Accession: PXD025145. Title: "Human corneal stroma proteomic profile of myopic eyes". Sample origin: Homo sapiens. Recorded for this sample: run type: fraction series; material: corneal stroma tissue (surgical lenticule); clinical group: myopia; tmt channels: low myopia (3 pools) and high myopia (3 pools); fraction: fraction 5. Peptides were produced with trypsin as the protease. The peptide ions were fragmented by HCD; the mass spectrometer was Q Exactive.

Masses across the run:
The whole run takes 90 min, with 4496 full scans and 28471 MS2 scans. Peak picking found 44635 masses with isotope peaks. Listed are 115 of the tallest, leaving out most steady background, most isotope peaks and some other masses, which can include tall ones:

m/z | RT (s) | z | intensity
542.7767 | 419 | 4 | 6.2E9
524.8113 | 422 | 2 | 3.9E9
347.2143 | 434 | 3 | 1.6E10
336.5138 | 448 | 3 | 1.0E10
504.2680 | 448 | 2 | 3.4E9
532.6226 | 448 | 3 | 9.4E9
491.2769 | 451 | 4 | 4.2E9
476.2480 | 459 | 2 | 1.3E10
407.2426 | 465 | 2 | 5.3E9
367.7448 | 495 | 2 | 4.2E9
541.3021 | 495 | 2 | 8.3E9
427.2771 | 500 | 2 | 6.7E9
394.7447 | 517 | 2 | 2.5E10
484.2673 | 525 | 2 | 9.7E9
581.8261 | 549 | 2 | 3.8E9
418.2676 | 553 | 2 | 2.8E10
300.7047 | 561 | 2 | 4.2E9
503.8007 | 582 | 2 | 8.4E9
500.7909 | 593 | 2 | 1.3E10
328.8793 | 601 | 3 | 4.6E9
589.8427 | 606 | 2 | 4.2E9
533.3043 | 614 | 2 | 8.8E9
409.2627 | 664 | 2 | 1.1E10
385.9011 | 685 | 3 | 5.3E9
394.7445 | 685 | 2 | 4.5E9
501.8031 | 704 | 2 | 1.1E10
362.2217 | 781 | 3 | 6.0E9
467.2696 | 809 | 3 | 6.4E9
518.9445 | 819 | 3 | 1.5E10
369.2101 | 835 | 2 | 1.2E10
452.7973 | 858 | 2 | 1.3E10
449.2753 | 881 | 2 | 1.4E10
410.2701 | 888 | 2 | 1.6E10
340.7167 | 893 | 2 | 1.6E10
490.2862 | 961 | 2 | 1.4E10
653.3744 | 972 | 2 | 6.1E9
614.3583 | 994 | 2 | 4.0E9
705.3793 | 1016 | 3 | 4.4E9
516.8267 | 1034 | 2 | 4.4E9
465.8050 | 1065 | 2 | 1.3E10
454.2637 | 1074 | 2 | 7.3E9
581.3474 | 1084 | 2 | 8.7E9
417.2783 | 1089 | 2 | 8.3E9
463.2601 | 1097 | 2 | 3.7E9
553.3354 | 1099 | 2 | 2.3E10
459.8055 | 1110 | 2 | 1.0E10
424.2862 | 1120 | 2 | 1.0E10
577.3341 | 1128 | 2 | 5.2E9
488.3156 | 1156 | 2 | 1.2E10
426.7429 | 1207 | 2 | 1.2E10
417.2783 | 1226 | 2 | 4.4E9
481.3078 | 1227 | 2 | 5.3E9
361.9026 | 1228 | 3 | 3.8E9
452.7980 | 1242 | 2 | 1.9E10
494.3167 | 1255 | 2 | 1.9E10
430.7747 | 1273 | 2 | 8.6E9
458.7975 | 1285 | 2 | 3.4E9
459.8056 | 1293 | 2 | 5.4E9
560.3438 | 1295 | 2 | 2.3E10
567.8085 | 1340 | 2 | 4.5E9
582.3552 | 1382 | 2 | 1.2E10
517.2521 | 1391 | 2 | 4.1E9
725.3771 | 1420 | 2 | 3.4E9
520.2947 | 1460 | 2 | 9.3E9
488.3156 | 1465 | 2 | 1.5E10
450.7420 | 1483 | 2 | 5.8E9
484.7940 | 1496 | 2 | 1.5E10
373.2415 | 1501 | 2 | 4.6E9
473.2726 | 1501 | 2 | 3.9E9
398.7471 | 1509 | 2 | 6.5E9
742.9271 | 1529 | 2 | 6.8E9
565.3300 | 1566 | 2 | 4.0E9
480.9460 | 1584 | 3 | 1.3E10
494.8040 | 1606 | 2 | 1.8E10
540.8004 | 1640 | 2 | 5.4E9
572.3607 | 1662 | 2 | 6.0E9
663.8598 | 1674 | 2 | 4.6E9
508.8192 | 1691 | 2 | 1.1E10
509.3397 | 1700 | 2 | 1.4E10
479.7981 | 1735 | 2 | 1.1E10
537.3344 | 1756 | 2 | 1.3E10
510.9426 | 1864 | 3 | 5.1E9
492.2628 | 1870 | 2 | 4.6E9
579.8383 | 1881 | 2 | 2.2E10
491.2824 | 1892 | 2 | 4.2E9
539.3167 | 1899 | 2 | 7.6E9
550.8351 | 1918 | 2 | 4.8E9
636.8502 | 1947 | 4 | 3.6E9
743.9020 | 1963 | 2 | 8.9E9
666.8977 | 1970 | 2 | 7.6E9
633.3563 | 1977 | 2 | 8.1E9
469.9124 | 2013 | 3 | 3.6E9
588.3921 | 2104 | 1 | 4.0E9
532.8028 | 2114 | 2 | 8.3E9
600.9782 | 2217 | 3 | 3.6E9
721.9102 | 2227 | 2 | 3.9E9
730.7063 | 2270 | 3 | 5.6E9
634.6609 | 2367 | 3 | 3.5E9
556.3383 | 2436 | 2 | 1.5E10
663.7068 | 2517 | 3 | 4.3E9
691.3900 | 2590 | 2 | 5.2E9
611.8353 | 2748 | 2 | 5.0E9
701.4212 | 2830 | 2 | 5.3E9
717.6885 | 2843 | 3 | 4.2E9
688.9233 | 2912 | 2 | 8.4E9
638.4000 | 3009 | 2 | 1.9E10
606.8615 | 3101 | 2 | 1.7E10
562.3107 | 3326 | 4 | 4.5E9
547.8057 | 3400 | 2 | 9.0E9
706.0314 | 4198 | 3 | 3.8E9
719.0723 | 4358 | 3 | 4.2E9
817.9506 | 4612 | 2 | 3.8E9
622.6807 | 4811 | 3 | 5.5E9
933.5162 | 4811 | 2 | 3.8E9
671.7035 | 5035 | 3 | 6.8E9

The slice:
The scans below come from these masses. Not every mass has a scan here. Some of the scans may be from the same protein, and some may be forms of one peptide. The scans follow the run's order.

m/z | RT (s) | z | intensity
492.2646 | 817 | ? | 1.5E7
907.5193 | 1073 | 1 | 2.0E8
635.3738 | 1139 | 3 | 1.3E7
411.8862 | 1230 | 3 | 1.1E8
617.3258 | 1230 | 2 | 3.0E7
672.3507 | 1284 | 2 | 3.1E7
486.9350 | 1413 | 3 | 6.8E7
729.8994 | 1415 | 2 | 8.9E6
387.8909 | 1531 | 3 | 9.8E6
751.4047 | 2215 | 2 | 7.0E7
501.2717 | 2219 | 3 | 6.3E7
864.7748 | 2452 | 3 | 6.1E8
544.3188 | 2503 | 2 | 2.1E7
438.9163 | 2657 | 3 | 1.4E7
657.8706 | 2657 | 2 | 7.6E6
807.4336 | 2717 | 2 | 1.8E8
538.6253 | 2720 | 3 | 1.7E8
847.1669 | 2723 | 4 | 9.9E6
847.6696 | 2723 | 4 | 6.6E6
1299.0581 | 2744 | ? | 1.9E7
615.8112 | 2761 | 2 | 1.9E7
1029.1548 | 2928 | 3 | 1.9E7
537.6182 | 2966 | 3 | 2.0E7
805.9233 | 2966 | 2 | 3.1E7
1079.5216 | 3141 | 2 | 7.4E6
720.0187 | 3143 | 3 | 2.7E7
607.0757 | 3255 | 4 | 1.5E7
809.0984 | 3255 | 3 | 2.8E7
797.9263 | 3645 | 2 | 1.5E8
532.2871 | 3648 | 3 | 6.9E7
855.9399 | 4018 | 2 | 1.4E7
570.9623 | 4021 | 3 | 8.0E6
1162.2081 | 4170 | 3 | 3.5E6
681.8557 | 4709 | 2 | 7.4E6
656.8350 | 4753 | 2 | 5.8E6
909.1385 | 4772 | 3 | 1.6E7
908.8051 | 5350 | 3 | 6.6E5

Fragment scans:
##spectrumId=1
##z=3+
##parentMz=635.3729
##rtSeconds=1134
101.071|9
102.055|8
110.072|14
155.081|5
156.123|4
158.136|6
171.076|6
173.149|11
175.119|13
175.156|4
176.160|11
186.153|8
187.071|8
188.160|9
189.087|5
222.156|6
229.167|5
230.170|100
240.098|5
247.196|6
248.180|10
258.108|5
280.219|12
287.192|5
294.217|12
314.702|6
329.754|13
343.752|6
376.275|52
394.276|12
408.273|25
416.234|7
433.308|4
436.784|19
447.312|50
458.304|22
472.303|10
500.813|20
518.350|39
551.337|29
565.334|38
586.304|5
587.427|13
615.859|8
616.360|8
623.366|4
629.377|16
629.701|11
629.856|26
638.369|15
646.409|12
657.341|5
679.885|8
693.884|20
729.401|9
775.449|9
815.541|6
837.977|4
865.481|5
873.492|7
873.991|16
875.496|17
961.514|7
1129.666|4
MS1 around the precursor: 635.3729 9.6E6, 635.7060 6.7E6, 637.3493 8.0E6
Ions assigned:
* 376.275 = y1 +K[+229.1629]
* 447.312 = y2 +A
* 518.350 = y3 +A
* 646.409 = y4 +Q
* 775.449 = y5 +E
* 961.514 = y7 +GE
* 587.427 = b1 +[+229.1629]-K[+229.1629]
* 294.217 = b1^2
* 343.752 = b2^2 +V
* 815.541 = b3 +E
* 408.273 = b3^2
* 436.784 = b4^2 +G
* 472.303 = b5^2 +A
* 500.813 = b6^2 +G
* 1129.666 = b7 +E
* 565.334 = b7^2
* 629.856 = b8^2 +E
* 693.884 = b9^2 +Q
* 729.401 = b10^2 +A
* 629.701 = prec-17^3
* 187.071 = EG internal
* 240.098 = EQ-18 internal
* 258.108 = EQ internal
* 101.071 = Q immonium
* 102.055 = E immonium
* 230.170 = intact tag
Putative peptide: [+229.1629]-K[+229.1629]VEGAGEEQAAK[+229.1629]
How sure: secure

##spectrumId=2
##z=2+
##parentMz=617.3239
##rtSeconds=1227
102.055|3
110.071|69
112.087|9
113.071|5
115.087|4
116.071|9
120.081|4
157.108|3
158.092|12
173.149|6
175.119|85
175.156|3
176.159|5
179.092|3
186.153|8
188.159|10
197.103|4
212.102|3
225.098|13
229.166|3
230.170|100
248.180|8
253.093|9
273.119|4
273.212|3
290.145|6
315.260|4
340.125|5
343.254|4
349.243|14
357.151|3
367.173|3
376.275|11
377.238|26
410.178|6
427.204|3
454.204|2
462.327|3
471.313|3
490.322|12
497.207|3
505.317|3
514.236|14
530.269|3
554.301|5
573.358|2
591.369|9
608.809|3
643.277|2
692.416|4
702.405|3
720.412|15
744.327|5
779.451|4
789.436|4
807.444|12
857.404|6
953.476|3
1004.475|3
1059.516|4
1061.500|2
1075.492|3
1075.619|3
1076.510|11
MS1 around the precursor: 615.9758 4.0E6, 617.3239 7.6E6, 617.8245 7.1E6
Ions assigned:
* 175.119 = y1 +R
* 290.145 = y2 +D
* 427.204 = y3 +H
* 514.236 = y4 +S
* 643.277 = y5 +E
* 744.327 = y6 +T
* 857.404 = y7 +L
* 377.238 = b1 +[+229.1629]-F
* 490.322 = b2 +L
* 591.369 = b3 +T
* 720.412 = b4 +E
* 807.444 = b5 +S
* 530.269 = b7^2 +HD
* 157.108 = y1-18
* 158.092 = y1-17
* 273.119 = y2-17
* 410.178 = y3-17
* 497.207 = y4-17
* 573.358 = b3-18
* 702.405 = b4-18
* 789.436 = b5-18
* 349.243 = a1
* 462.327 = a2
* 692.416 = a4
* 779.451 = a5
* 608.809 = prec-17^2
* 197.103 = SH-28 internal
* 225.098 = SH internal
* 253.093 = HD internal
* 340.125 = SHD internal
* 102.055 = E immonium
* 110.071 = H immonium
* 112.087 = R-17 immonium
* 120.081 = F immonium
* 230.170 = intact tag
Putative peptide: [+229.1629]-FLTESHDR
How sure: secure

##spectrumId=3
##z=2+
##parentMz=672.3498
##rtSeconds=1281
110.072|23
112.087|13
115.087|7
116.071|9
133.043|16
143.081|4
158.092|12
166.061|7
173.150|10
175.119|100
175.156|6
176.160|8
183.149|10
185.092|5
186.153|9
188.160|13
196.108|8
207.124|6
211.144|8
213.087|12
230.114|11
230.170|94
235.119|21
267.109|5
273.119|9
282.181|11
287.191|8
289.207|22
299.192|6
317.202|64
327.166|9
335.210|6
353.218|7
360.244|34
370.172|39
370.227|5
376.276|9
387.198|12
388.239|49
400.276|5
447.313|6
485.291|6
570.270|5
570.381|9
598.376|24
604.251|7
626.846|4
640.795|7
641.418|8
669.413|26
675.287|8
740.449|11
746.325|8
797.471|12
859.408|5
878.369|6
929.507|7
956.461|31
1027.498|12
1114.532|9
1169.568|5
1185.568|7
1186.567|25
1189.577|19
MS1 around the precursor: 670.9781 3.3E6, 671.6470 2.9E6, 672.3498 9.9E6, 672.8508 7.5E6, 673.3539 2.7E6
Ions assigned:
* 175.119 = y1 +R
* 387.198 = y3 +PD
* 604.251 = y5 +GC[+57.0215]
* 675.287 = y6 +A
* 746.325 = y7 +A
* 859.408 = y8 +L
* 956.461 = y9 +P
* 1027.498 = y10 +A
* 317.202 = b1 +[+229.1629]-S
* 388.239 = b2 +A
* 485.291 = b3 +P
* 598.376 = b4 +L
* 669.413 = b5 +A
* 740.449 = b6 +A
* 797.471 = b7 +G
* 158.092 = y1-17
* 273.119 = y2-17
* 370.172 = y3-17
* 370.227 = b2-18
* 289.207 = a1
* 360.244 = a2
* 570.381 = a4
* 641.418 = a5
* 115.087 = AA-28 internal
* 143.081 = AA internal
* 183.149 = PL-28 internal
* 185.092 = PD-28 internal
* 211.144 = PL internal
* 213.087 = PD internal
* 282.181 = APL internal
* 353.218 = APLA internal
* 570.270 = PLAAGC[+57.0215] internal
* 112.087 = R-17 immonium
* 133.043 = C(cam) immonium
* 230.170 = intact tag
Putative peptide: [+229.1629]-SAPLAAGC[+57.0215]PDR
How sure: secure

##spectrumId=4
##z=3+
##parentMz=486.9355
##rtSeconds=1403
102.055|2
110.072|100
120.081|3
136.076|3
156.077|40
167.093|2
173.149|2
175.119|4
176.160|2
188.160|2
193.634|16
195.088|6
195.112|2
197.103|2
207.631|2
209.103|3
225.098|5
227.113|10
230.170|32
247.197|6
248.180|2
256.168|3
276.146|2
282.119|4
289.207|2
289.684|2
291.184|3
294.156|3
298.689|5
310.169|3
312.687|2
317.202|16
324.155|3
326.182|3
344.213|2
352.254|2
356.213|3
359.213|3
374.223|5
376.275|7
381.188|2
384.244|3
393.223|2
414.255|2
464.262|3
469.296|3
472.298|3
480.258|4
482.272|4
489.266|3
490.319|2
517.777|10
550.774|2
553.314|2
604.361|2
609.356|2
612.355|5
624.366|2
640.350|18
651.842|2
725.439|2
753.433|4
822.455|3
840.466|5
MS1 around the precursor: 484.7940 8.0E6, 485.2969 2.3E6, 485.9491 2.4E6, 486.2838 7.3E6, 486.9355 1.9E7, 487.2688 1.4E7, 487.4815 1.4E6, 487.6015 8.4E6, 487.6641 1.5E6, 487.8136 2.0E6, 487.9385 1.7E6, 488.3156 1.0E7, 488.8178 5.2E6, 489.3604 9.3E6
Ions assigned:
* 156.077 = y1 +H
* 227.113 = y2 +A
* 326.182 = y3 +V
* 482.272 = y5 +GV
* 310.169 = y6^2 +H
* 317.202 = b1 +[+229.1629]-S
* 414.255 = b2 +P
* 640.350 = b4 +PE
* 753.433 = b5 +I
* 840.466 = b6 +S
* 489.266 = b7^2 +H
* 517.777 = b8^2 +G
* 209.103 = y2-18
* 822.455 = b6-18
* 480.258 = b7-18^2
* 289.207 = a1
* 612.355 = a4
* 725.439 = a5
* 167.093 = HG-28 internal
* 195.088 = HG internal
* 195.112 = PP internal
* 197.103 = SH-28 internal
* 225.098 = SH internal
* 256.168 = GVV internal
* 282.119 = SHG internal
* 294.156 = HGV internal
* 324.155 = PPE internal
* 381.188 = SHGV internal
* 393.223 = HGVV internal
* 102.055 = E immonium
* 110.072 = H immonium
* 230.170 = intact tag
Putative peptide: [+229.1629]-SPPEISHGVVAH
How sure: secure

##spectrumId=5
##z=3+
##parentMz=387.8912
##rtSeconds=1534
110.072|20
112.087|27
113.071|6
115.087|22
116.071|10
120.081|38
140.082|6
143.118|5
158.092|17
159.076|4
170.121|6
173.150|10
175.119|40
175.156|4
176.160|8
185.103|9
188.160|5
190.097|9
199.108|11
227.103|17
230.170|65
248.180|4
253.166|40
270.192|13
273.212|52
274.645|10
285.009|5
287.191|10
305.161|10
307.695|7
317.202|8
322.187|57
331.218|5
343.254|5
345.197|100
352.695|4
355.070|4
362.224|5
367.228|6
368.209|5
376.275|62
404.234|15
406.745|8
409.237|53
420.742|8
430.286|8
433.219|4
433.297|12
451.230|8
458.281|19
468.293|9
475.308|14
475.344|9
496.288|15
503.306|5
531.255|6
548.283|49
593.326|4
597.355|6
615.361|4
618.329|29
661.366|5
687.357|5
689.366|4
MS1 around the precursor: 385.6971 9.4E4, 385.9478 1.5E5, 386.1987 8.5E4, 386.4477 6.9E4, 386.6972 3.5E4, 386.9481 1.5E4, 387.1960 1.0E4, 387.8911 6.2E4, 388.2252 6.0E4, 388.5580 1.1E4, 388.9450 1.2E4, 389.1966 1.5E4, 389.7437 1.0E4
Ions assigned:
* 175.119 = y1 +R
* 322.187 = y2 +F
* 451.230 = y3 +E
* 548.283 = y4 +P
* 274.645 = y4^2
* 352.695 = y5^2 +R
* 409.237 = y6^2 +I
* 345.197 = b1 +[+229.1629]-D
* 458.281 = b2 +I
* 307.695 = b3^2 +R
* 420.742 = b5^2 +PE
* 158.092 = y1-17
* 305.161 = y2-17
* 433.219 = y3-18
* 531.255 = y4-17
* 687.357 = y5-17
* 597.355 = b3-17
* 317.202 = a1
* 430.286 = a2
* 199.108 = PE-28 internal
* 227.103 = PE internal
* 270.192 = IR internal
* 496.288 = IRPE internal
* 112.087 = R-17 immonium
* 120.081 = F immonium
* 230.170 = intact tag
Putative peptide: [+229.1629]-DIRPEFR
How sure: secure

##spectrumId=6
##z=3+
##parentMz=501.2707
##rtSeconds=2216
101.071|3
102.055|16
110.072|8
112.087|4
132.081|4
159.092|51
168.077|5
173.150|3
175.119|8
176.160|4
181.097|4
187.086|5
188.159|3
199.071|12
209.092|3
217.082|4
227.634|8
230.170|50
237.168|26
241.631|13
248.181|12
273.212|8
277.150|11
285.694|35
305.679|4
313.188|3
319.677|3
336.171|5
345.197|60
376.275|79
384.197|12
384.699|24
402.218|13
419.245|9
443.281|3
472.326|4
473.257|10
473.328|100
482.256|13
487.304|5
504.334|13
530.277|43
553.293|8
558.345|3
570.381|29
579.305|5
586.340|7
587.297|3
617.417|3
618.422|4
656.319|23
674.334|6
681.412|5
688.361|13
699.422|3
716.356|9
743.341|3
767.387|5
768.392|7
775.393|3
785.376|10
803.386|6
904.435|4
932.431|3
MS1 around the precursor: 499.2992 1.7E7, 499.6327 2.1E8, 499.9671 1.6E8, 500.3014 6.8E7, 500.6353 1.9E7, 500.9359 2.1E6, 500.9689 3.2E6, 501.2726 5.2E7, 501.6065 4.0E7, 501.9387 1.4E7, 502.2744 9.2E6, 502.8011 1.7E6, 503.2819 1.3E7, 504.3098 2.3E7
Ions assigned:
* 376.275 = y1 +K[+229.1629]
* 473.328 = y2 +P
* 237.168 = y2^2
* 570.381 = y3 +P
* 285.694 = y3^2
* 699.422 = y4 +E
* 579.305 = y8^2
* 345.197 = b1 +[+229.1629]-N[+0.9840]
* 402.218 = b2 +G
* 530.277 = b3 +Q
* 716.356 = b4 +W
* 803.386 = b5 +S
* 932.431 = b6 +E
* 681.412 = y4-18
* 785.376 = b5-18
* 688.361 = a4
* 775.393 = a5
* 904.435 = a6
* 199.071 = SE-18 internal
* 217.082 = SE internal
* 101.071 = Q immonium
* 102.055 = E immonium
* 159.092 = W immonium
* 230.170 = intact tag
Putative peptide: [+229.1629]-N[+0.9840]GQWSEPPK[+229.1629]
How sure: secure

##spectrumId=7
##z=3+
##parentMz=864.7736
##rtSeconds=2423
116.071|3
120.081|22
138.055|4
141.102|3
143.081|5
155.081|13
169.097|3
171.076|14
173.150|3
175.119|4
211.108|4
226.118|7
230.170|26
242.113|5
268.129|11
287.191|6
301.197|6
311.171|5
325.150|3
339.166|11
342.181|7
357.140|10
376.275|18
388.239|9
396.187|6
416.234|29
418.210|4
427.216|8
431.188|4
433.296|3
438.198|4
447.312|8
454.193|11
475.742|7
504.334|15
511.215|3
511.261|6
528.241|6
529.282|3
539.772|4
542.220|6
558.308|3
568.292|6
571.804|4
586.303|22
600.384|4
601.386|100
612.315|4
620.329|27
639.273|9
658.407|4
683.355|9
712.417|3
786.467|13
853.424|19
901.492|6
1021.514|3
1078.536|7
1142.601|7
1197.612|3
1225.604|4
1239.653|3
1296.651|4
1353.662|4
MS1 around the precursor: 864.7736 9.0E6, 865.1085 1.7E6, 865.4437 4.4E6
Ions assigned: nothing assigned
Putative peptide: none found

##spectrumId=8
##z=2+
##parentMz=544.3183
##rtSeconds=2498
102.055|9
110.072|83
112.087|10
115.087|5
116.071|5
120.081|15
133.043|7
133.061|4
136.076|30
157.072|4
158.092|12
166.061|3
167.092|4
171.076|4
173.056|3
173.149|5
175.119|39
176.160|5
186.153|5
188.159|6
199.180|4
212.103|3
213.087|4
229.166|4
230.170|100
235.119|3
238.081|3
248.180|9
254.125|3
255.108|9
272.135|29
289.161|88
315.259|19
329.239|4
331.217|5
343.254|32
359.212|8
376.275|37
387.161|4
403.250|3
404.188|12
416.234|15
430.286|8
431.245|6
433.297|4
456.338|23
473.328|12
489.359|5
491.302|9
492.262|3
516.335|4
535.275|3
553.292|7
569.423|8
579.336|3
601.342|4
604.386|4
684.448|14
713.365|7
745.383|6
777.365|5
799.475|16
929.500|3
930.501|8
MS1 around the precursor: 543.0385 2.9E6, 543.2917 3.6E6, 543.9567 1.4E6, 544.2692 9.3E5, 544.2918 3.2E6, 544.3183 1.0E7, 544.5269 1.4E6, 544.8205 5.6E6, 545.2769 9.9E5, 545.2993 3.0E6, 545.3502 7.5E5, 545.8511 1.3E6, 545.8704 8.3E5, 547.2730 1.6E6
Ions assigned:
* 175.119 = y1 +R
* 289.161 = y2 +N
* 745.383 = y6
* 343.254 = b1 +[+229.1629]-I
* 456.338 = b2 +L
* 799.475 = b5 +TP[+15.9949]E
* 158.092 = y1-17
* 272.135 = y2-17
* 315.259 = a1
* 102.055 = E immonium
* 112.087 = R-17 immonium
* 230.170 = intact tag
Putative peptide: [+229.1629]-ILTP[+15.9949]ENR
How sure: uncertain

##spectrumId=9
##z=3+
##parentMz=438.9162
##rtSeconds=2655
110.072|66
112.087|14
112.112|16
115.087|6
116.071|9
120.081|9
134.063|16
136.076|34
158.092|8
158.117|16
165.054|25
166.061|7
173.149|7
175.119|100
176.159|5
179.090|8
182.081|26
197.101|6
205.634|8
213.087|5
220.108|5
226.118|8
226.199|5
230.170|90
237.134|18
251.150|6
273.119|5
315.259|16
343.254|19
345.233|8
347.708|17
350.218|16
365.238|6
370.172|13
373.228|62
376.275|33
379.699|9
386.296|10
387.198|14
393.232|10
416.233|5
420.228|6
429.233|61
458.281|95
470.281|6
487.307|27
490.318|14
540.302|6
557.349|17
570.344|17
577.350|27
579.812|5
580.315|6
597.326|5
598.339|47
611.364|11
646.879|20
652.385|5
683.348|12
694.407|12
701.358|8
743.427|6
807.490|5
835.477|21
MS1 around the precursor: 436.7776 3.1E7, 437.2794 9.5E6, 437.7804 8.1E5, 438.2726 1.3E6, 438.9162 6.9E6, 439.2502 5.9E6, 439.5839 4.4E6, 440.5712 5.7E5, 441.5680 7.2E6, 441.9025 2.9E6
Ions assigned:
* 175.119 = y1 +R
* 379.699 = y6^2
* 429.233 = y7^2 +V
* 343.254 = b1 +[+229.1629]-I
* 458.281 = b2 +D
* 557.349 = b3 +V
* 694.407 = b4 +H
* 347.708 = b4^2
* 807.490 = b5 +L
* 158.092 = y1-17
* 420.228 = y7-18^2
* 315.259 = a1
* 350.218 = VHL internal
* 110.072 = H immonium
* 112.087 = R-17 immonium
* 230.170 = intact tag
Putative peptide: [+229.1629]-IDVHLVPDR and a sodium ion in place of a proton (+21.982 Da), position not fixed by the fragments
How sure: probable

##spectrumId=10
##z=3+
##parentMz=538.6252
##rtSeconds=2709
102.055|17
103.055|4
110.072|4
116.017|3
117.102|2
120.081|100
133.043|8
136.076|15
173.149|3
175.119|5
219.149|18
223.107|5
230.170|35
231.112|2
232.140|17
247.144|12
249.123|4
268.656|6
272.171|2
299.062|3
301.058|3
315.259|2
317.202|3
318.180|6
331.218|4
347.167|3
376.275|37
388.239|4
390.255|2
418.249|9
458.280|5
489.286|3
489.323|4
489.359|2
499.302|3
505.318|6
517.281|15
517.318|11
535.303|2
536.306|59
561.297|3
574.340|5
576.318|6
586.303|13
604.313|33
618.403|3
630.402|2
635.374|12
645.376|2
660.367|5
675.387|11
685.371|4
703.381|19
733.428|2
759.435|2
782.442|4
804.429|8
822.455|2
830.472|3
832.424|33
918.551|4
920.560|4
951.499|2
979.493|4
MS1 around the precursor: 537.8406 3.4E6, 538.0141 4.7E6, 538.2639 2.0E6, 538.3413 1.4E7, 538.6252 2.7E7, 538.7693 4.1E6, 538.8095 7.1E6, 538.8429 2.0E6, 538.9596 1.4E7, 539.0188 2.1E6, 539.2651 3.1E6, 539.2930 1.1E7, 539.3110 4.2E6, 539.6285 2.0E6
Ions assigned:
* 376.275 = y1 +K[+229.1629]
* 536.306 = y2 +C[+57.0215]
* 268.656 = y2^2
* 635.374 = y3 +V
* 782.442 = y4 +F
* 331.218 = b1 +[+229.1629]-T
* 388.239 = b2 +G
* 517.281 = b3 +E
* 604.313 = b4 +S
* 703.381 = b5 +V
* 832.424 = b6 +E
* 979.493 = b7 +F
* 586.303 = b4-18
* 685.371 = b5-18
* 489.286 = a3
* 576.318 = a4
* 675.387 = a5
* 804.429 = a6
* 951.499 = a7
* 219.149 = FV-28 internal
* 247.144 = FV internal
* 102.055 = E immonium
* 120.081 = F immonium
* 133.043 = C(cam) immonium
* 230.170 = intact tag
Putative peptide: [+229.1629]-TGESVEFVC[+57.0215]K[+229.1629]
How sure: secure

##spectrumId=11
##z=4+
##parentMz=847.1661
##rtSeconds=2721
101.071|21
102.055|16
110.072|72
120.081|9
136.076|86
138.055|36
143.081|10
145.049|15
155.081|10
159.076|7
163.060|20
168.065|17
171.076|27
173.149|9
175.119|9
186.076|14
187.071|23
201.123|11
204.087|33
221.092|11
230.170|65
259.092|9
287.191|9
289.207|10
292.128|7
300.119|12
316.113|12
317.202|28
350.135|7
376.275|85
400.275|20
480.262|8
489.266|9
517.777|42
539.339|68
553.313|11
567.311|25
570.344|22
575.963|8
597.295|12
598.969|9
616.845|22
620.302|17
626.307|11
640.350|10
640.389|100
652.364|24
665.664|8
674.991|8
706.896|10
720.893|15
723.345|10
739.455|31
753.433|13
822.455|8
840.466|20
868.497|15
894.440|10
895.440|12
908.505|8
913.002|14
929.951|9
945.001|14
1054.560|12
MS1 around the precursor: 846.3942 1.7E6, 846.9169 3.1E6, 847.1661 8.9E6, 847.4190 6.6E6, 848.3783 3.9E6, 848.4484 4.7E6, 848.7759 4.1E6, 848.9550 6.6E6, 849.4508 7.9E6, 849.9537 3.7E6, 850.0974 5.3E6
Ions assigned:
* 376.275 = y1 +K[+229.1629]
* 539.339 = y2 +Y
* 640.389 = y3 +T
* 739.455 = y4 +V
* 868.497 = y5 +E
* 1054.560 = y7 +GE
* 317.202 = b1 +[+229.1629]-S
* 640.350 = b4 +PPE
* 753.433 = b5 +I
* 840.466 = b6 +S
* 489.266 = b7^2 +H
* 517.777 = b8^2 +G
* 567.311 = b9^2 +V
* 616.845 = b10^2 +V
* 652.364 = b11^2 +A
* 720.893 = b12^2 +H
* 895.440 = b15^2 +M[+15.9949]SD
* 597.295 = b15^3
* 626.307 = b16^3 +S
* 723.345 = b18^3 +YQ
* 822.455 = b6-18
* 480.262 = b7-18^2
* 929.951 = b16-18^2
* 289.207 = a1
* 159.076 = GE-28 internal
* 187.071 = GE internal
* 201.123 = IS internal
* 221.092 = YG internal
* 259.092 = EE internal
* 292.128 = YQ internal
* 316.113 = GEE internal
* 350.135 = YGE internal
* 101.071 = Q immonium
* 102.055 = E immonium
* 110.072 = H immonium
* 136.076 = Y immonium
* 230.170 = intact tag
Putative peptide: [+229.1629]-SPPEISHGVVAHM[+15.9949]SDSYQYGEEVTYK[+229.1629] picked at isotope +1
How sure: probable

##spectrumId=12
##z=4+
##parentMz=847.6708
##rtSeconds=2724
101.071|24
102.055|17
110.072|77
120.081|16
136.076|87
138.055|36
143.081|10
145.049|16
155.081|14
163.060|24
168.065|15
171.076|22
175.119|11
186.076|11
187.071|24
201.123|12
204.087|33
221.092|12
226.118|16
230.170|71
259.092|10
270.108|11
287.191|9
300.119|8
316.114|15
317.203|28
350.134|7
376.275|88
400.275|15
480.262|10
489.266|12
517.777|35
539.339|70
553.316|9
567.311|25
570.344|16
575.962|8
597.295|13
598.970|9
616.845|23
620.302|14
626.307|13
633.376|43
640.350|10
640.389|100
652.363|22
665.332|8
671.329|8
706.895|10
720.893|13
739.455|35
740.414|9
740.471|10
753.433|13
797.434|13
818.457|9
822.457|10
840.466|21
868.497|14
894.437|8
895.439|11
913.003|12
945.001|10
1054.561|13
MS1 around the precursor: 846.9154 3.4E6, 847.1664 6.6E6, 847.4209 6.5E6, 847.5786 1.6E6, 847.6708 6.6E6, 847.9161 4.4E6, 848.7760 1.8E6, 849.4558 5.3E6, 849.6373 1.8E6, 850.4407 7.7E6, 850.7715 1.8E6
Ions assigned:
* 376.275 = y1 +K[+229.1629]
* 539.339 = y2 +Y
* 640.389 = y3 +T
* 739.455 = y4 +V
* 868.497 = y5 +E
* 1054.561 = y7 +GE
* 317.203 = b1 +[+229.1629]-S
* 640.350 = b4 +PPE
* 753.433 = b5 +I
* 840.466 = b6 +S
* 489.266 = b7^2 +H
* 517.777 = b8^2 +G
* 567.311 = b9^2 +V
* 616.845 = b10^2 +V
* 652.363 = b11^2 +A
* 720.893 = b12^2 +H
* 895.439 = b15^2 +M[+15.9949]SD
* 597.295 = b15^3
* 626.307 = b16^3 +S
* 822.457 = b6-18
* 480.262 = b7-18^2
* 187.071 = GE internal
* 201.123 = IS internal
* 221.092 = YG internal
* 259.092 = EE internal
* 316.114 = GEE internal
* 350.134 = YGE internal
* 101.071 = Q immonium
* 102.055 = E immonium
* 110.072 = H immonium
* 136.076 = Y immonium
* 230.170 = intact tag
Putative peptide: [+229.1629]-SPPEISHGVVAHM[+15.9949]SDSYQYGEEVTYK[+229.1629] picked at isotope +3
How sure: secure

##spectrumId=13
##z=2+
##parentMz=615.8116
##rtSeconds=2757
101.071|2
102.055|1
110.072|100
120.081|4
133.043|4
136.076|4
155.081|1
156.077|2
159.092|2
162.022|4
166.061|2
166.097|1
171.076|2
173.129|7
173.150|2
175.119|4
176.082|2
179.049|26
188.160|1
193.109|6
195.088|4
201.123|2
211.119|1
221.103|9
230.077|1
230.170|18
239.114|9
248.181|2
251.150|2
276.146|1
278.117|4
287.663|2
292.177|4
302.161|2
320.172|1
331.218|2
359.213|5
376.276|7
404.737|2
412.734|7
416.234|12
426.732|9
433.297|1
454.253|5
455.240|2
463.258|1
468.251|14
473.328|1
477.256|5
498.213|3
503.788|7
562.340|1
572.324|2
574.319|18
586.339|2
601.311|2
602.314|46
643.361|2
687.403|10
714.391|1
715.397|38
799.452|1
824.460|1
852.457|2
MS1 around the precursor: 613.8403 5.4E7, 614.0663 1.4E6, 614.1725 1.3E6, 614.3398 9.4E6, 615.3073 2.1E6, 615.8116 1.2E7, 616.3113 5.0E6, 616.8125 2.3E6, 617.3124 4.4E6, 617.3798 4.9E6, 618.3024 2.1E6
Ions assigned:
* 179.049 = y1 +C[+57.0215]
* 278.117 = y2 +V
* 359.213 = b1 +[+229.1629]-E
* 416.234 = b2 +G
* 602.314 = b3 +W
* 715.397 = b4 +I
* 852.457 = b5 +H
* 426.732 = b5^2
* 477.256 = b6^2 +T
* 498.213 = y4-18
* 468.251 = b6-18^2
* 331.218 = a1
* 574.319 = a3
* 687.403 = a4
* 824.460 = a5
* 173.129 = TV-28 internal
* 201.123 = TV internal
* 211.119 = HT-28 internal
* 221.103 = HT-18 internal
* 239.114 = HT internal
* 251.150 = IH internal
* 102.055 = E immonium
* 110.072 = H immonium
* 133.043 = C(cam) immonium
* 159.092 = W immonium
* 230.170 = intact tag
Putative peptide: [+229.1629]-EGWIHTVC[+57.0215]
How sure: secure

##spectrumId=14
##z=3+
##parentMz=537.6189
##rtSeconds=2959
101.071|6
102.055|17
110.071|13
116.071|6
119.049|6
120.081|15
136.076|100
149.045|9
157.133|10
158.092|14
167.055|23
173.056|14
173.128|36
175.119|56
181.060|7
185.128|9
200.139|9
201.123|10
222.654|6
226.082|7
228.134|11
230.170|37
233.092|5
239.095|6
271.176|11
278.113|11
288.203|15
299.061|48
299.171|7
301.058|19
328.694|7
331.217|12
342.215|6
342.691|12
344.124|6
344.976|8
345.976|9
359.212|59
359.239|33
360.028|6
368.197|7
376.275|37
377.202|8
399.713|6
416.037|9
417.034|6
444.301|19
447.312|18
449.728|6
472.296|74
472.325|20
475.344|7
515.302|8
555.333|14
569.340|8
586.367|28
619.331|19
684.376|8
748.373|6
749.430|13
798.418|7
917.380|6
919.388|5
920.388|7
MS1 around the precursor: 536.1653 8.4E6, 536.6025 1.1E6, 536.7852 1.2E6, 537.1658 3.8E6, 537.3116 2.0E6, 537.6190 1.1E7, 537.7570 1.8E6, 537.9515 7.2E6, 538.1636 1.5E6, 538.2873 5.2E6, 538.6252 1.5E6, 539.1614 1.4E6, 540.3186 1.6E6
Ions assigned:
* 175.119 = y1 +R
* 288.203 = y2 +L
* 359.239 = y3 +A
* 472.325 = y4 +I
* 586.367 = y5 +N
* 749.430 = y6 +Y
* 359.212 = b1 +[+229.1629]-E
* 472.296 = b2 +I
* 619.331 = b3 +M[+15.9949]
* 748.373 = b4 +E
* 158.092 = y1-17
* 271.176 = y2-17
* 342.215 = y3-17
* 569.340 = y5-17
* 555.333 = b3-64
* 684.376 = b4-64
* 798.418 = b5-64
* 331.217 = a1
* 444.301 = a2
* 157.133 = IA-28 internal
* 185.128 = IA internal
* 200.139 = NI-28 internal
* 228.134 = NI internal
* 278.113 = NY internal
* 299.171 = NIA internal
* 102.055 = E immonium
* 136.076 = Y immonium
* 230.170 = intact tag
Putative peptide: [+229.1629]-EIM[+15.9949]ENYNIALR
How sure: secure

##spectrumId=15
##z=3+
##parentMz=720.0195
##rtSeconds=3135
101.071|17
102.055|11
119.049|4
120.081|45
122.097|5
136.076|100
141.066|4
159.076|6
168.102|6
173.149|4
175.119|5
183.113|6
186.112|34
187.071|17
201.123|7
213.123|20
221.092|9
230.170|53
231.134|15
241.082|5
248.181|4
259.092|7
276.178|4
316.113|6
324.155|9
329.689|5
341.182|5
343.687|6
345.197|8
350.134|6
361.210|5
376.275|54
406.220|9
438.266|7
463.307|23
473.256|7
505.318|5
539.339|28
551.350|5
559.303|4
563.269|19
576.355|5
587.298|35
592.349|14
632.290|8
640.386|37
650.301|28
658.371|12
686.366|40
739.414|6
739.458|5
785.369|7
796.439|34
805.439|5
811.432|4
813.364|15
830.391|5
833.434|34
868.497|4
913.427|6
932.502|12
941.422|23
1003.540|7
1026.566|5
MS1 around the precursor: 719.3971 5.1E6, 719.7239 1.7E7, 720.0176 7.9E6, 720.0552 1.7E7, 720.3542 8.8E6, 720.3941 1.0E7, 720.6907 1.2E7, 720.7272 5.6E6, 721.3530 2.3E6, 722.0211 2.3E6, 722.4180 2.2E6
Ions assigned:
* 376.275 = y1 +K[+229.1629]
* 539.339 = y2 +Y
* 640.386 = y3 +T
* 739.458 = y4 +V
* 868.497 = y5 +E
* 361.210 = b1 +[+229.1629]-M
* 563.269 = b3 +SD
* 650.301 = b4 +S
* 813.364 = b5 +Y
* 941.422 = b6 +Q
* 632.290 = b4-18
* 785.369 = a5
* 913.427 = a6
* 316.113 = GEE internal
* 350.134 = YGE internal
* 101.071 = Q immonium
* 102.055 = E immonium
* 136.076 = Y immonium
* 230.170 = intact tag
Putative peptide: [+229.1629]-MSDSYQYGEEVTYK[+229.1629]
How sure: secure

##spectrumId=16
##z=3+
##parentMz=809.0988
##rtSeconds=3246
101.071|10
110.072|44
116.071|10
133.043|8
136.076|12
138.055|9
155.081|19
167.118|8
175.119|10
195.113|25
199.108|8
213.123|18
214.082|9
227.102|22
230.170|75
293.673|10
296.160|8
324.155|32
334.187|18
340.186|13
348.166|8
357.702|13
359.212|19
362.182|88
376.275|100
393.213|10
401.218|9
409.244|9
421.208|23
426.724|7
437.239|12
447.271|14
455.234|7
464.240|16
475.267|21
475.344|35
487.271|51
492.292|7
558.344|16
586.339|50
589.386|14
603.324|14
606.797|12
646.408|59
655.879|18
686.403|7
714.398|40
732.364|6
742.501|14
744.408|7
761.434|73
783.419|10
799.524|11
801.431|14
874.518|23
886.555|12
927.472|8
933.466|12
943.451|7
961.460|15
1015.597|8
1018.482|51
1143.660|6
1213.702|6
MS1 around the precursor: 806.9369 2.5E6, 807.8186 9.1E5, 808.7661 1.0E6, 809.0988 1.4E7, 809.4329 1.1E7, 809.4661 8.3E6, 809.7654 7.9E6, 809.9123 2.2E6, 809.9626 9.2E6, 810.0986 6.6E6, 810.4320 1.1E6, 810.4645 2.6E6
Ions assigned:
* 376.275 = y1 +K[+229.1629]
* 475.344 = y2 +V
* 589.386 = y3 +N
* 646.408 = y4 +G
* 761.434 = y5 +N[+0.9840]
* 874.518 = y6 +L
* 1213.702 = y9 +PEL
* 655.879 = y10^2 +P
* 359.212 = b1 +[+229.1629]-E
* 487.271 = b2 +Q
* 586.339 = b3 +V
* 714.398 = b4 +Q
* 801.431 = b5 +S
* 961.460 = b6 +C[+57.0215]
* 1018.482 = b7 +G
* 744.408 = y5-17
* 783.419 = b5-18
* 943.451 = b6-18
* 558.344 = a3
* 686.403 = a4
* 933.466 = a6
* 155.081 = GP internal
* 167.118 = PP-28 internal
* 195.113 = PP internal
* 199.108 = PE-28 internal
* 227.102 = PE internal
* 324.155 = PPE internal
* 340.186 = PEL internal
* 421.208 = PPPE internal
* 437.239 = PPEL internal
* 101.071 = Q immonium
* 133.043 = C(cam) immonium
* 230.170 = intact tag
Putative peptide: [+229.1629]-EQVQSC[+57.0215]GPPPELLN[+0.9840]GNVK[+229.1629]
How sure: secure

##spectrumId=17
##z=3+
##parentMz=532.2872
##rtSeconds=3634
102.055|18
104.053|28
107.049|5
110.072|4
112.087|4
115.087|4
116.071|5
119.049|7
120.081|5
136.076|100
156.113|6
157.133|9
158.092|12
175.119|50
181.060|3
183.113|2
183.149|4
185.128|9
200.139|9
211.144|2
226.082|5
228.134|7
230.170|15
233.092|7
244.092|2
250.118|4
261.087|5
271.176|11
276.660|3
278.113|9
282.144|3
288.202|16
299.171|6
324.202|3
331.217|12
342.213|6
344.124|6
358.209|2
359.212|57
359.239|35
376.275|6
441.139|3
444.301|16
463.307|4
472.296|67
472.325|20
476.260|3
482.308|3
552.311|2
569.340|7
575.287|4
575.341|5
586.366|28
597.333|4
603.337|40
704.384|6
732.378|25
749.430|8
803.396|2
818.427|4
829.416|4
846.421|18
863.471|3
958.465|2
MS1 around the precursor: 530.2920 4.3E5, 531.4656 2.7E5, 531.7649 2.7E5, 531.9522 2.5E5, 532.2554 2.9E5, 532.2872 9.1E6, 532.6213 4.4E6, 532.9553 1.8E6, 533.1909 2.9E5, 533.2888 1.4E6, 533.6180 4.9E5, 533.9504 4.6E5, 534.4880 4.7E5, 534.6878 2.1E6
Compared with scan 14, the neutral mass is about 16.00 Da lighter. Shared peaks include that scan's b1, b2, y1, y2, y3, y4, y5 and y6. Shifted by that mass: scan 14's b3 to 603.337, b4 to 732.378.
Ions assigned:
* 175.119 = y1 +R
* 288.202 = y2 +L
* 359.239 = y3 +A
* 472.325 = y4 +I
* 586.366 = y5 +N
* 749.430 = y6 +Y
* 863.471 = y7 +N
* 359.212 = b1 +[+229.1629]-E
* 472.296 = b2 +I
* 603.337 = b3 +M
* 732.378 = b4 +E
* 846.421 = b5 +N
* 158.092 = y1-17
* 271.176 = y2-17
* 342.213 = y3-17
* 569.340 = y5-17
* 331.217 = a1
* 444.301 = a2
* 575.341 = a3
* 704.384 = a4
* 818.427 = a5
* 157.133 = IA-28 internal
* 185.128 = IA internal
* 200.139 = NI-28 internal
* 226.082 = EN-18 internal
* 228.134 = NI internal
* 244.092 = EN internal
* 250.118 = NY-28 internal
* 261.087 = ME internal
* 278.113 = NY internal
* 299.171 = NIA internal
* 102.055 = E immonium
* 104.053 = M immonium
* 112.087 = R-17 immonium
* 136.076 = Y immonium
* 230.170 = intact tag
Putative peptide: [+229.1629]-EIMENYNIALR
How sure: secure

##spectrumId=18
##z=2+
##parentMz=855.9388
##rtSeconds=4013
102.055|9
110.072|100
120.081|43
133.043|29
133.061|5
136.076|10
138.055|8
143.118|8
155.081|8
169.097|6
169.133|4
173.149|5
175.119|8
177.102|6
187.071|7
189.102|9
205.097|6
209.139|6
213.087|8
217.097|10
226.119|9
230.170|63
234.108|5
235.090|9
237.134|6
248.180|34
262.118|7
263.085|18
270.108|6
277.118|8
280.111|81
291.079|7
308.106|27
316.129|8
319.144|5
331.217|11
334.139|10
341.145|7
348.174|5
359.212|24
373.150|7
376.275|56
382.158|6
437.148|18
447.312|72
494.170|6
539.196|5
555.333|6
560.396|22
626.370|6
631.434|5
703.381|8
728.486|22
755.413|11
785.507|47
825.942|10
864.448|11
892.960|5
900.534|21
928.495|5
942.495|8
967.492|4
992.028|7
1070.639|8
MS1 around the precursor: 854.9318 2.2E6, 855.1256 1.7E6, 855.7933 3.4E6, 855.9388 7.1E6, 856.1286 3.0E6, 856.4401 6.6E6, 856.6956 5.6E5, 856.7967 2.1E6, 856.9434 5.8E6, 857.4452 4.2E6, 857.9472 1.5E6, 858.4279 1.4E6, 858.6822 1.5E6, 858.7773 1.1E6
Ions assigned:
* 376.275 = y1 +K[+229.1629]
* 447.312 = y2 +A
* 560.396 = y3 +I
* 631.434 = y4 +A
* 728.486 = y5 +P
* 785.507 = y6 +G
* 900.534 = y7 +D
* 1070.639 = y9 +GI
* 308.106 = b2 +C[+57.0215]F
* 437.148 = b3 +E
* 494.170 = b4 +G
* 133.043 = a1
* 280.111 = a2
* 155.081 = GP internal
* 169.097 = PA internal
* 177.102 = GF-28 internal
* 187.071 = EG internal
* 205.097 = GF internal
* 226.119 = GPA internal
* 262.118 = GFG internal
* 270.108 = DGP internal
* 277.118 = FE internal
* 316.129 = FEG-18 internal
* 334.139 = FEG internal
* 341.145 = DGPA internal
* 102.055 = E immonium
* 120.081 = F immonium
* 230.170 = intact tag
Putative peptide: C[+57.0215]FEGFGIDGPAIAK[+229.1629]
How sure: secure

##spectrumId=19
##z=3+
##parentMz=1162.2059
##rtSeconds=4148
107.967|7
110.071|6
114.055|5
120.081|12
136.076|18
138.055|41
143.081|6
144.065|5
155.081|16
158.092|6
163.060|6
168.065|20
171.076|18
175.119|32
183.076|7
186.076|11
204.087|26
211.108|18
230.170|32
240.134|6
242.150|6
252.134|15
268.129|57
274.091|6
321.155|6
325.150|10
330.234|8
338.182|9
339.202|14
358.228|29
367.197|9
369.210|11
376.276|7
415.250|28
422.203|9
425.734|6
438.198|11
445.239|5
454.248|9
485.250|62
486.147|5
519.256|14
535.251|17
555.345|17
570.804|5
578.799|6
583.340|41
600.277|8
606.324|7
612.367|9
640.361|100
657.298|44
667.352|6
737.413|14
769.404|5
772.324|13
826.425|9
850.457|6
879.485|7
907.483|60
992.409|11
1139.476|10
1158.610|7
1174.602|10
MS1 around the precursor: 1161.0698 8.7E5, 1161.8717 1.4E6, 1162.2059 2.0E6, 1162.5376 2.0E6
Ions assigned:
* 175.119 = y1 +R
* 519.256 = y8^2
* 583.340 = b5
* 640.361 = b6 +G
* 158.092 = y1-17
* 555.345 = a5
* 612.367 = a6
* 242.150 = AGL internal
* 136.076 = Y immonium
Putative peptide: RRAQAGLC[+57.0215]VC[+57.0215]ASSEPVC[+57.0215]GSDANTYANLC[+57.0215]QLR
How sure: uncertain

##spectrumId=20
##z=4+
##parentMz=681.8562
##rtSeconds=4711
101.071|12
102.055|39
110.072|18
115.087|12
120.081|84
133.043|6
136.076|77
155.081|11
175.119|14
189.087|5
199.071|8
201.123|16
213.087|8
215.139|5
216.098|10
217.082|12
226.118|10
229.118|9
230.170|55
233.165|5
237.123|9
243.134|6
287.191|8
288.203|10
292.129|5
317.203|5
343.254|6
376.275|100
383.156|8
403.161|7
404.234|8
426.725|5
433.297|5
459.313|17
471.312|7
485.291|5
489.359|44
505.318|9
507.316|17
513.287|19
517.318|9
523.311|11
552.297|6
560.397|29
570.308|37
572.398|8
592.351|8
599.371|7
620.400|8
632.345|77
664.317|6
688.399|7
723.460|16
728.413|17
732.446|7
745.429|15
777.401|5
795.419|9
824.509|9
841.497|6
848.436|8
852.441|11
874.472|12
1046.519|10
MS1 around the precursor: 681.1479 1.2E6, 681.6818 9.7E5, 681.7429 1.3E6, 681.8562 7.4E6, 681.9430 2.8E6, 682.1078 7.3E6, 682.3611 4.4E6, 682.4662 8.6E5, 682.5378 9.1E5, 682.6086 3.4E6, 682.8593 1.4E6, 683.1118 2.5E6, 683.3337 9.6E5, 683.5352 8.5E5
Ions assigned:
* 376.275 = y1 +K[+229.1629]
* 489.359 = y2 +L
* 560.397 = y3 +A
* 723.460 = y4 +Y
* 824.509 = y5 +T
* 317.203 = b1 +[+229.1629]-S
* 404.234 = b2 +S
* 517.318 = b3 +I
* 632.345 = b4 +D
* 745.429 = b5 +I
* 874.472 = b6 +E
* 1046.519 = b8 +N[+0.9840]G
* 189.087 = SE-28 internal
* 199.071 = SE-18 internal
* 201.123 = SI internal
* 215.139 = IE-28 internal
* 216.098 = SQ internal
* 217.082 = SE internal
* 229.118 = ID internal
* 243.134 = IE internal
* 292.129 = QY internal
* 101.071 = Q immonium
* 102.055 = E immonium
* 120.081 = F immonium
* 136.076 = Y immonium
* 230.170 = intact tag
Putative peptide: [+229.1629]-SSIDIEN[+0.9840]GFISESQYTYALK[+229.1629]
How sure: probable

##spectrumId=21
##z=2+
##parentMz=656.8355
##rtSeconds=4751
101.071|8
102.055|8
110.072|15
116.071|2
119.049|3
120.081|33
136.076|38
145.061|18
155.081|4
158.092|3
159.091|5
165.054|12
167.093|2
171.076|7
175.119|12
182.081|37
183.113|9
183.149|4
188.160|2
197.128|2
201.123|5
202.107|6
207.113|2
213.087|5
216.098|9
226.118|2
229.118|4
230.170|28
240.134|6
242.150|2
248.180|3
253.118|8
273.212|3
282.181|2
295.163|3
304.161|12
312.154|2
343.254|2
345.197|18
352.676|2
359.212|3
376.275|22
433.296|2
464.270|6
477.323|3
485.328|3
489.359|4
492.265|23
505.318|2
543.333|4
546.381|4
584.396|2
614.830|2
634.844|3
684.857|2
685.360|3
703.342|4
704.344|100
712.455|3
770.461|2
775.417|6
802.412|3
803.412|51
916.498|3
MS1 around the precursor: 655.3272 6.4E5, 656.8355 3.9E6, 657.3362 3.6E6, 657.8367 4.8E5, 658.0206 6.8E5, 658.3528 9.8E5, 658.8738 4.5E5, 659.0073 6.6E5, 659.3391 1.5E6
Ions assigned:
* 182.081 = y1 +Y
* 253.118 = y2 +A
* 345.197 = b1 +[+229.1629]-D
* 492.265 = b2 +F
* 704.344 = b4 +PD
* 803.412 = b5 +V
* 916.498 = b6 +I
* 464.270 = a2
* 775.417 = a5
* 145.061 = SG internal
* 183.113 = IS-18 internal
* 201.123 = IS internal
* 213.087 = PD internal
* 216.098 = SGA internal
* 312.154 = PDV internal
* 120.081 = F immonium
* 136.076 = Y immonium
* 230.170 = intact tag
Putative peptide: [+229.1629]-DFPDVISGAY
How sure: secure

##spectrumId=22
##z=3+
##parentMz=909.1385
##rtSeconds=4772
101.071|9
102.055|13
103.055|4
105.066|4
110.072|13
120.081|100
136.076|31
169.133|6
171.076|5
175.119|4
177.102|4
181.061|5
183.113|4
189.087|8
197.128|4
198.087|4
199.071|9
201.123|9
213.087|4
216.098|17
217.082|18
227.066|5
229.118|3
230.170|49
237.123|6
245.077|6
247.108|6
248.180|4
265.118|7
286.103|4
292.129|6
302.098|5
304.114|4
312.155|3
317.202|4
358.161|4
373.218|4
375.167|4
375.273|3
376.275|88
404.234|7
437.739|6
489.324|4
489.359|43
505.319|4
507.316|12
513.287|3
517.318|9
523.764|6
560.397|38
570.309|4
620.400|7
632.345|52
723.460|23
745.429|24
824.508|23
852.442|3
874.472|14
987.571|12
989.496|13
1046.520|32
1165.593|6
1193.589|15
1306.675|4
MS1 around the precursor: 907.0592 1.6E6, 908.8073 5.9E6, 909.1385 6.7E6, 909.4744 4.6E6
Ions assigned:
* 376.275 = y1 +K[+229.1629]
* 489.359 = y2 +L
* 560.397 = y3 +A
* 723.460 = y4 +Y
* 824.508 = y5 +T
* 987.571 = y6 +Y
* 317.202 = b1 +[+229.1629]-S
* 404.234 = b2 +S
* 517.318 = b3 +I
* 632.345 = b4 +D
* 745.429 = b5 +I
* 874.472 = b6 +E
* 989.496 = b7 +N[+0.9840]
* 1046.520 = b8 +G
* 1193.589 = b9 +F
* 1306.675 = b10 +I
* 489.324 = a3
* 1165.593 = a9
* 183.113 = SI-18 internal
* 189.087 = SE-28 internal
* 198.087 = SQ-18 internal
* 199.071 = SE-18 internal
* 201.123 = SI internal
* 216.098 = SQ internal
* 217.082 = SE internal
* 227.066 = EN[+0.9840]-18 internal
* 229.118 = ID internal
* 237.123 = YT-28 internal
* 245.077 = EN[+0.9840] internal
* 247.108 = YT-18 internal
* 265.118 = YT internal
* 286.103 = SES-18 internal
* 292.129 = QY internal
* 302.098 = EN[+0.9840]G internal
* 304.114 = SES internal
* 358.161 = DIE internal
* 101.071 = Q immonium
* 102.055 = E immonium
* 120.081 = F immonium
* 136.076 = Y immonium
* 230.170 = intact tag
Putative peptide: [+229.1629]-SSIDIEN[+0.9840]GFISESQYTYALK[+229.1629] picked at isotope +1
How sure: probable

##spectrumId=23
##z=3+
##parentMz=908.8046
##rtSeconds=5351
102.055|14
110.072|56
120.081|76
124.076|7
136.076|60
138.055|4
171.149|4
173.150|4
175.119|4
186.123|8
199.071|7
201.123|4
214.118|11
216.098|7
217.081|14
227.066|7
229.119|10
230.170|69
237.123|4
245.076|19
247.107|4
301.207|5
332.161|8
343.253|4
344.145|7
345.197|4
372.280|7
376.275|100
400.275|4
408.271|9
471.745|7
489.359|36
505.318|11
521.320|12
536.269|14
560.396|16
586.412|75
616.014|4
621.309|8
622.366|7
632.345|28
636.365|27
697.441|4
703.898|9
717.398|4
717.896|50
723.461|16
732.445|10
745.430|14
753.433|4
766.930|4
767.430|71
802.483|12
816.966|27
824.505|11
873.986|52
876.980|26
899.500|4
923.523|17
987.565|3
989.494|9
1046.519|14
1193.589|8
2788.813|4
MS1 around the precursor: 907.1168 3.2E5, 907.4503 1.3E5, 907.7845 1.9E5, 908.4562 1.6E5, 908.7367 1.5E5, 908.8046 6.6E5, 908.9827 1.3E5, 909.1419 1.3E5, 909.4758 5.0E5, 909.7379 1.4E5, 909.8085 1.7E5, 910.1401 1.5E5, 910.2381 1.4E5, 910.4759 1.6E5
The same neutral mass as scan 20, at another charge, but 11 min later. Recurring here: that scan's b4, b5, b8, y1, y2, y3, y4 and y5.
Ions assigned:
* 376.275 = y1 +K[+229.1629]
* 489.359 = y2 +L
* 560.396 = y3 +A
* 723.461 = y4 +Y
* 824.505 = y5 +T
* 987.565 = y6 +Y
* 632.345 = b4
* 745.430 = b5 +I
* 989.494 = b7 +EN[+0.9840]
* 1046.519 = b8 +G
* 1193.589 = b9 +F
* 102.055 = E immonium
* 120.081 = F immonium
* 136.076 = Y immonium
* 230.170 = intact tag
Putative peptide: [+229.1629]-SSIDIEN[+0.9840]GFISESQYTYALK[+229.1629]
How sure: secure

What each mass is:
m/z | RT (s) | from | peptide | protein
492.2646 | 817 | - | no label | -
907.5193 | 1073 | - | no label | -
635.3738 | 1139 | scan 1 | [+229.1629]-K[+229.1629]VEGAGEEQAAK[+229.1629] | NEFL
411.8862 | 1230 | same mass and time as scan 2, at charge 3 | [+229.1629]-FLTESHDR | HTRA1
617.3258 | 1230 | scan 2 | [+229.1629]-FLTESHDR | HTRA1
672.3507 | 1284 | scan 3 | [+229.1629]-SAPLAAGC[+57.0215]PDR | HTRA1
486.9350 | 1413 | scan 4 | [+229.1629]-SPPEISHGVVAH | CFH
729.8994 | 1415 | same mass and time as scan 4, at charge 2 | [+229.1629]-SPPEISHGVVAH | CFH
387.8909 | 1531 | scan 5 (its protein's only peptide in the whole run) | [+229.1629]-DIRPEFR | NFIX (rests on one peptide)
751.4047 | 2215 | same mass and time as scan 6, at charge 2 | [+229.1629]-N[+0.9840]GQWSEPPK[+229.1629] | CFH (or a close relative)
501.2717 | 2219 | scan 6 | [+229.1629]-N[+0.9840]GQWSEPPK[+229.1629] | CFH (or a close relative)
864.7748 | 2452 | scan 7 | no label | -
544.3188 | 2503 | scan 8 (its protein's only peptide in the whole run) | [+229.1629]-ILTP[+15.9949]ENR (only a guess) | EFEMP1 (or a close relative), if the peptide is right (rests on one peptide)
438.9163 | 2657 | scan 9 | [+229.1629]-IDVHLVPDR + a sodium ion in place of a proton (+21.982 Da) (site open) | CFH
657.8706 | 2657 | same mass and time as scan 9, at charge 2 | [+229.1629]-IDVHLVPDR, carrying a sodium ion in place of a proton (+21.982 Da) at an undetermined site | CFH
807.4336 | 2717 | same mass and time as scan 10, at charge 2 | [+229.1629]-TGESVEFVC[+57.0215]K[+229.1629] | CFH
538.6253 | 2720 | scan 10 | [+229.1629]-TGESVEFVC[+57.0215]K[+229.1629] | CFH
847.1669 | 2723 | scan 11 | [+229.1629]-SPPEISHGVVAHM[+15.9949]SDSYQYGEEVTYK[+229.1629] picked at isotope +1 | CFH
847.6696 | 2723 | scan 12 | [+229.1629]-SPPEISHGVVAHM[+15.9949]SDSYQYGEEVTYK[+229.1629] picked at isotope +3 | CFH
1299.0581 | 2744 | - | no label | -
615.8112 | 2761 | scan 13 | [+229.1629]-EGWIHTVC[+57.0215] | CFH
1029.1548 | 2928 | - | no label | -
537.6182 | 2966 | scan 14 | [+229.1629]-EIM[+15.9949]ENYNIALR | CFH (or a close relative)
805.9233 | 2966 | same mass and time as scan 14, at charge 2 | [+229.1629]-EIM[+15.9949]ENYNIALR | CFH (or a close relative)
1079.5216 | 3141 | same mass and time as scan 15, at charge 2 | [+229.1629]-MSDSYQYGEEVTYK[+229.1629] | CFH
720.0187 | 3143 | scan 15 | [+229.1629]-MSDSYQYGEEVTYK[+229.1629] | CFH
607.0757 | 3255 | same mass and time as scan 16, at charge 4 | [+229.1629]-EQVQSC[+57.0215]GPPPELLN[+0.9840]GNVK[+229.1629] | CFH
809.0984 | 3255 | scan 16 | [+229.1629]-EQVQSC[+57.0215]GPPPELLN[+0.9840]GNVK[+229.1629] | CFH
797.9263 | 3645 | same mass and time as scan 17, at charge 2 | [+229.1629]-EIMENYNIALR | CFH (or a close relative)
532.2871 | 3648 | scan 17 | [+229.1629]-EIMENYNIALR | CFH (or a close relative)
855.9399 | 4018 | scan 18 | C[+57.0215]FEGFGIDGPAIAK[+229.1629] | CFH
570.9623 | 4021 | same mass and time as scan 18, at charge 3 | C[+57.0215]FEGFGIDGPAIAK[+229.1629] | CFH
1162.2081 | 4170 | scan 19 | RRAQAGLC[+57.0215]VC[+57.0215]ASSEPVC[+57.0215]GSDANTYANLC[+57.0215]QLR (only a guess) | HTRA1, if the peptide is right
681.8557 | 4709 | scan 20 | [+229.1629]-SSIDIEN[+0.9840]GFISESQYTYALK[+229.1629] | CFH
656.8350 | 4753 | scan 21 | [+229.1629]-DFPDVISGAY | HTRA1
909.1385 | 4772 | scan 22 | [+229.1629]-SSIDIEN[+0.9840]GFISESQYTYALK[+229.1629] picked at isotope +1 | CFH
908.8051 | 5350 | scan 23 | [+229.1629]-SSIDIEN[+0.9840]GFISESQYTYALK[+229.1629] | CFH

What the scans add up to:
- Scans 2, 3 and 21: 3 peptides of Serine protease HTRA1 (HTRA1, Q92743). These scans cover residues 30-40, 363-370 and 404-413 of its 480 residues. Scan 19 may belong here too.
- Scans 4, 6, 9, 10, 11, 12, 13, 14, 15, 16, 17, 18, 20, 22 and 23: 11 peptides of Complement factor H (CFH, P08603). These scans cover residues 451-470, 574-582, 625-642, 785-792, 933-972, 1154-1162, 1172-1182 and 1193-1202 of its 1231 residues. 2 of the peptides could also come from a close relative.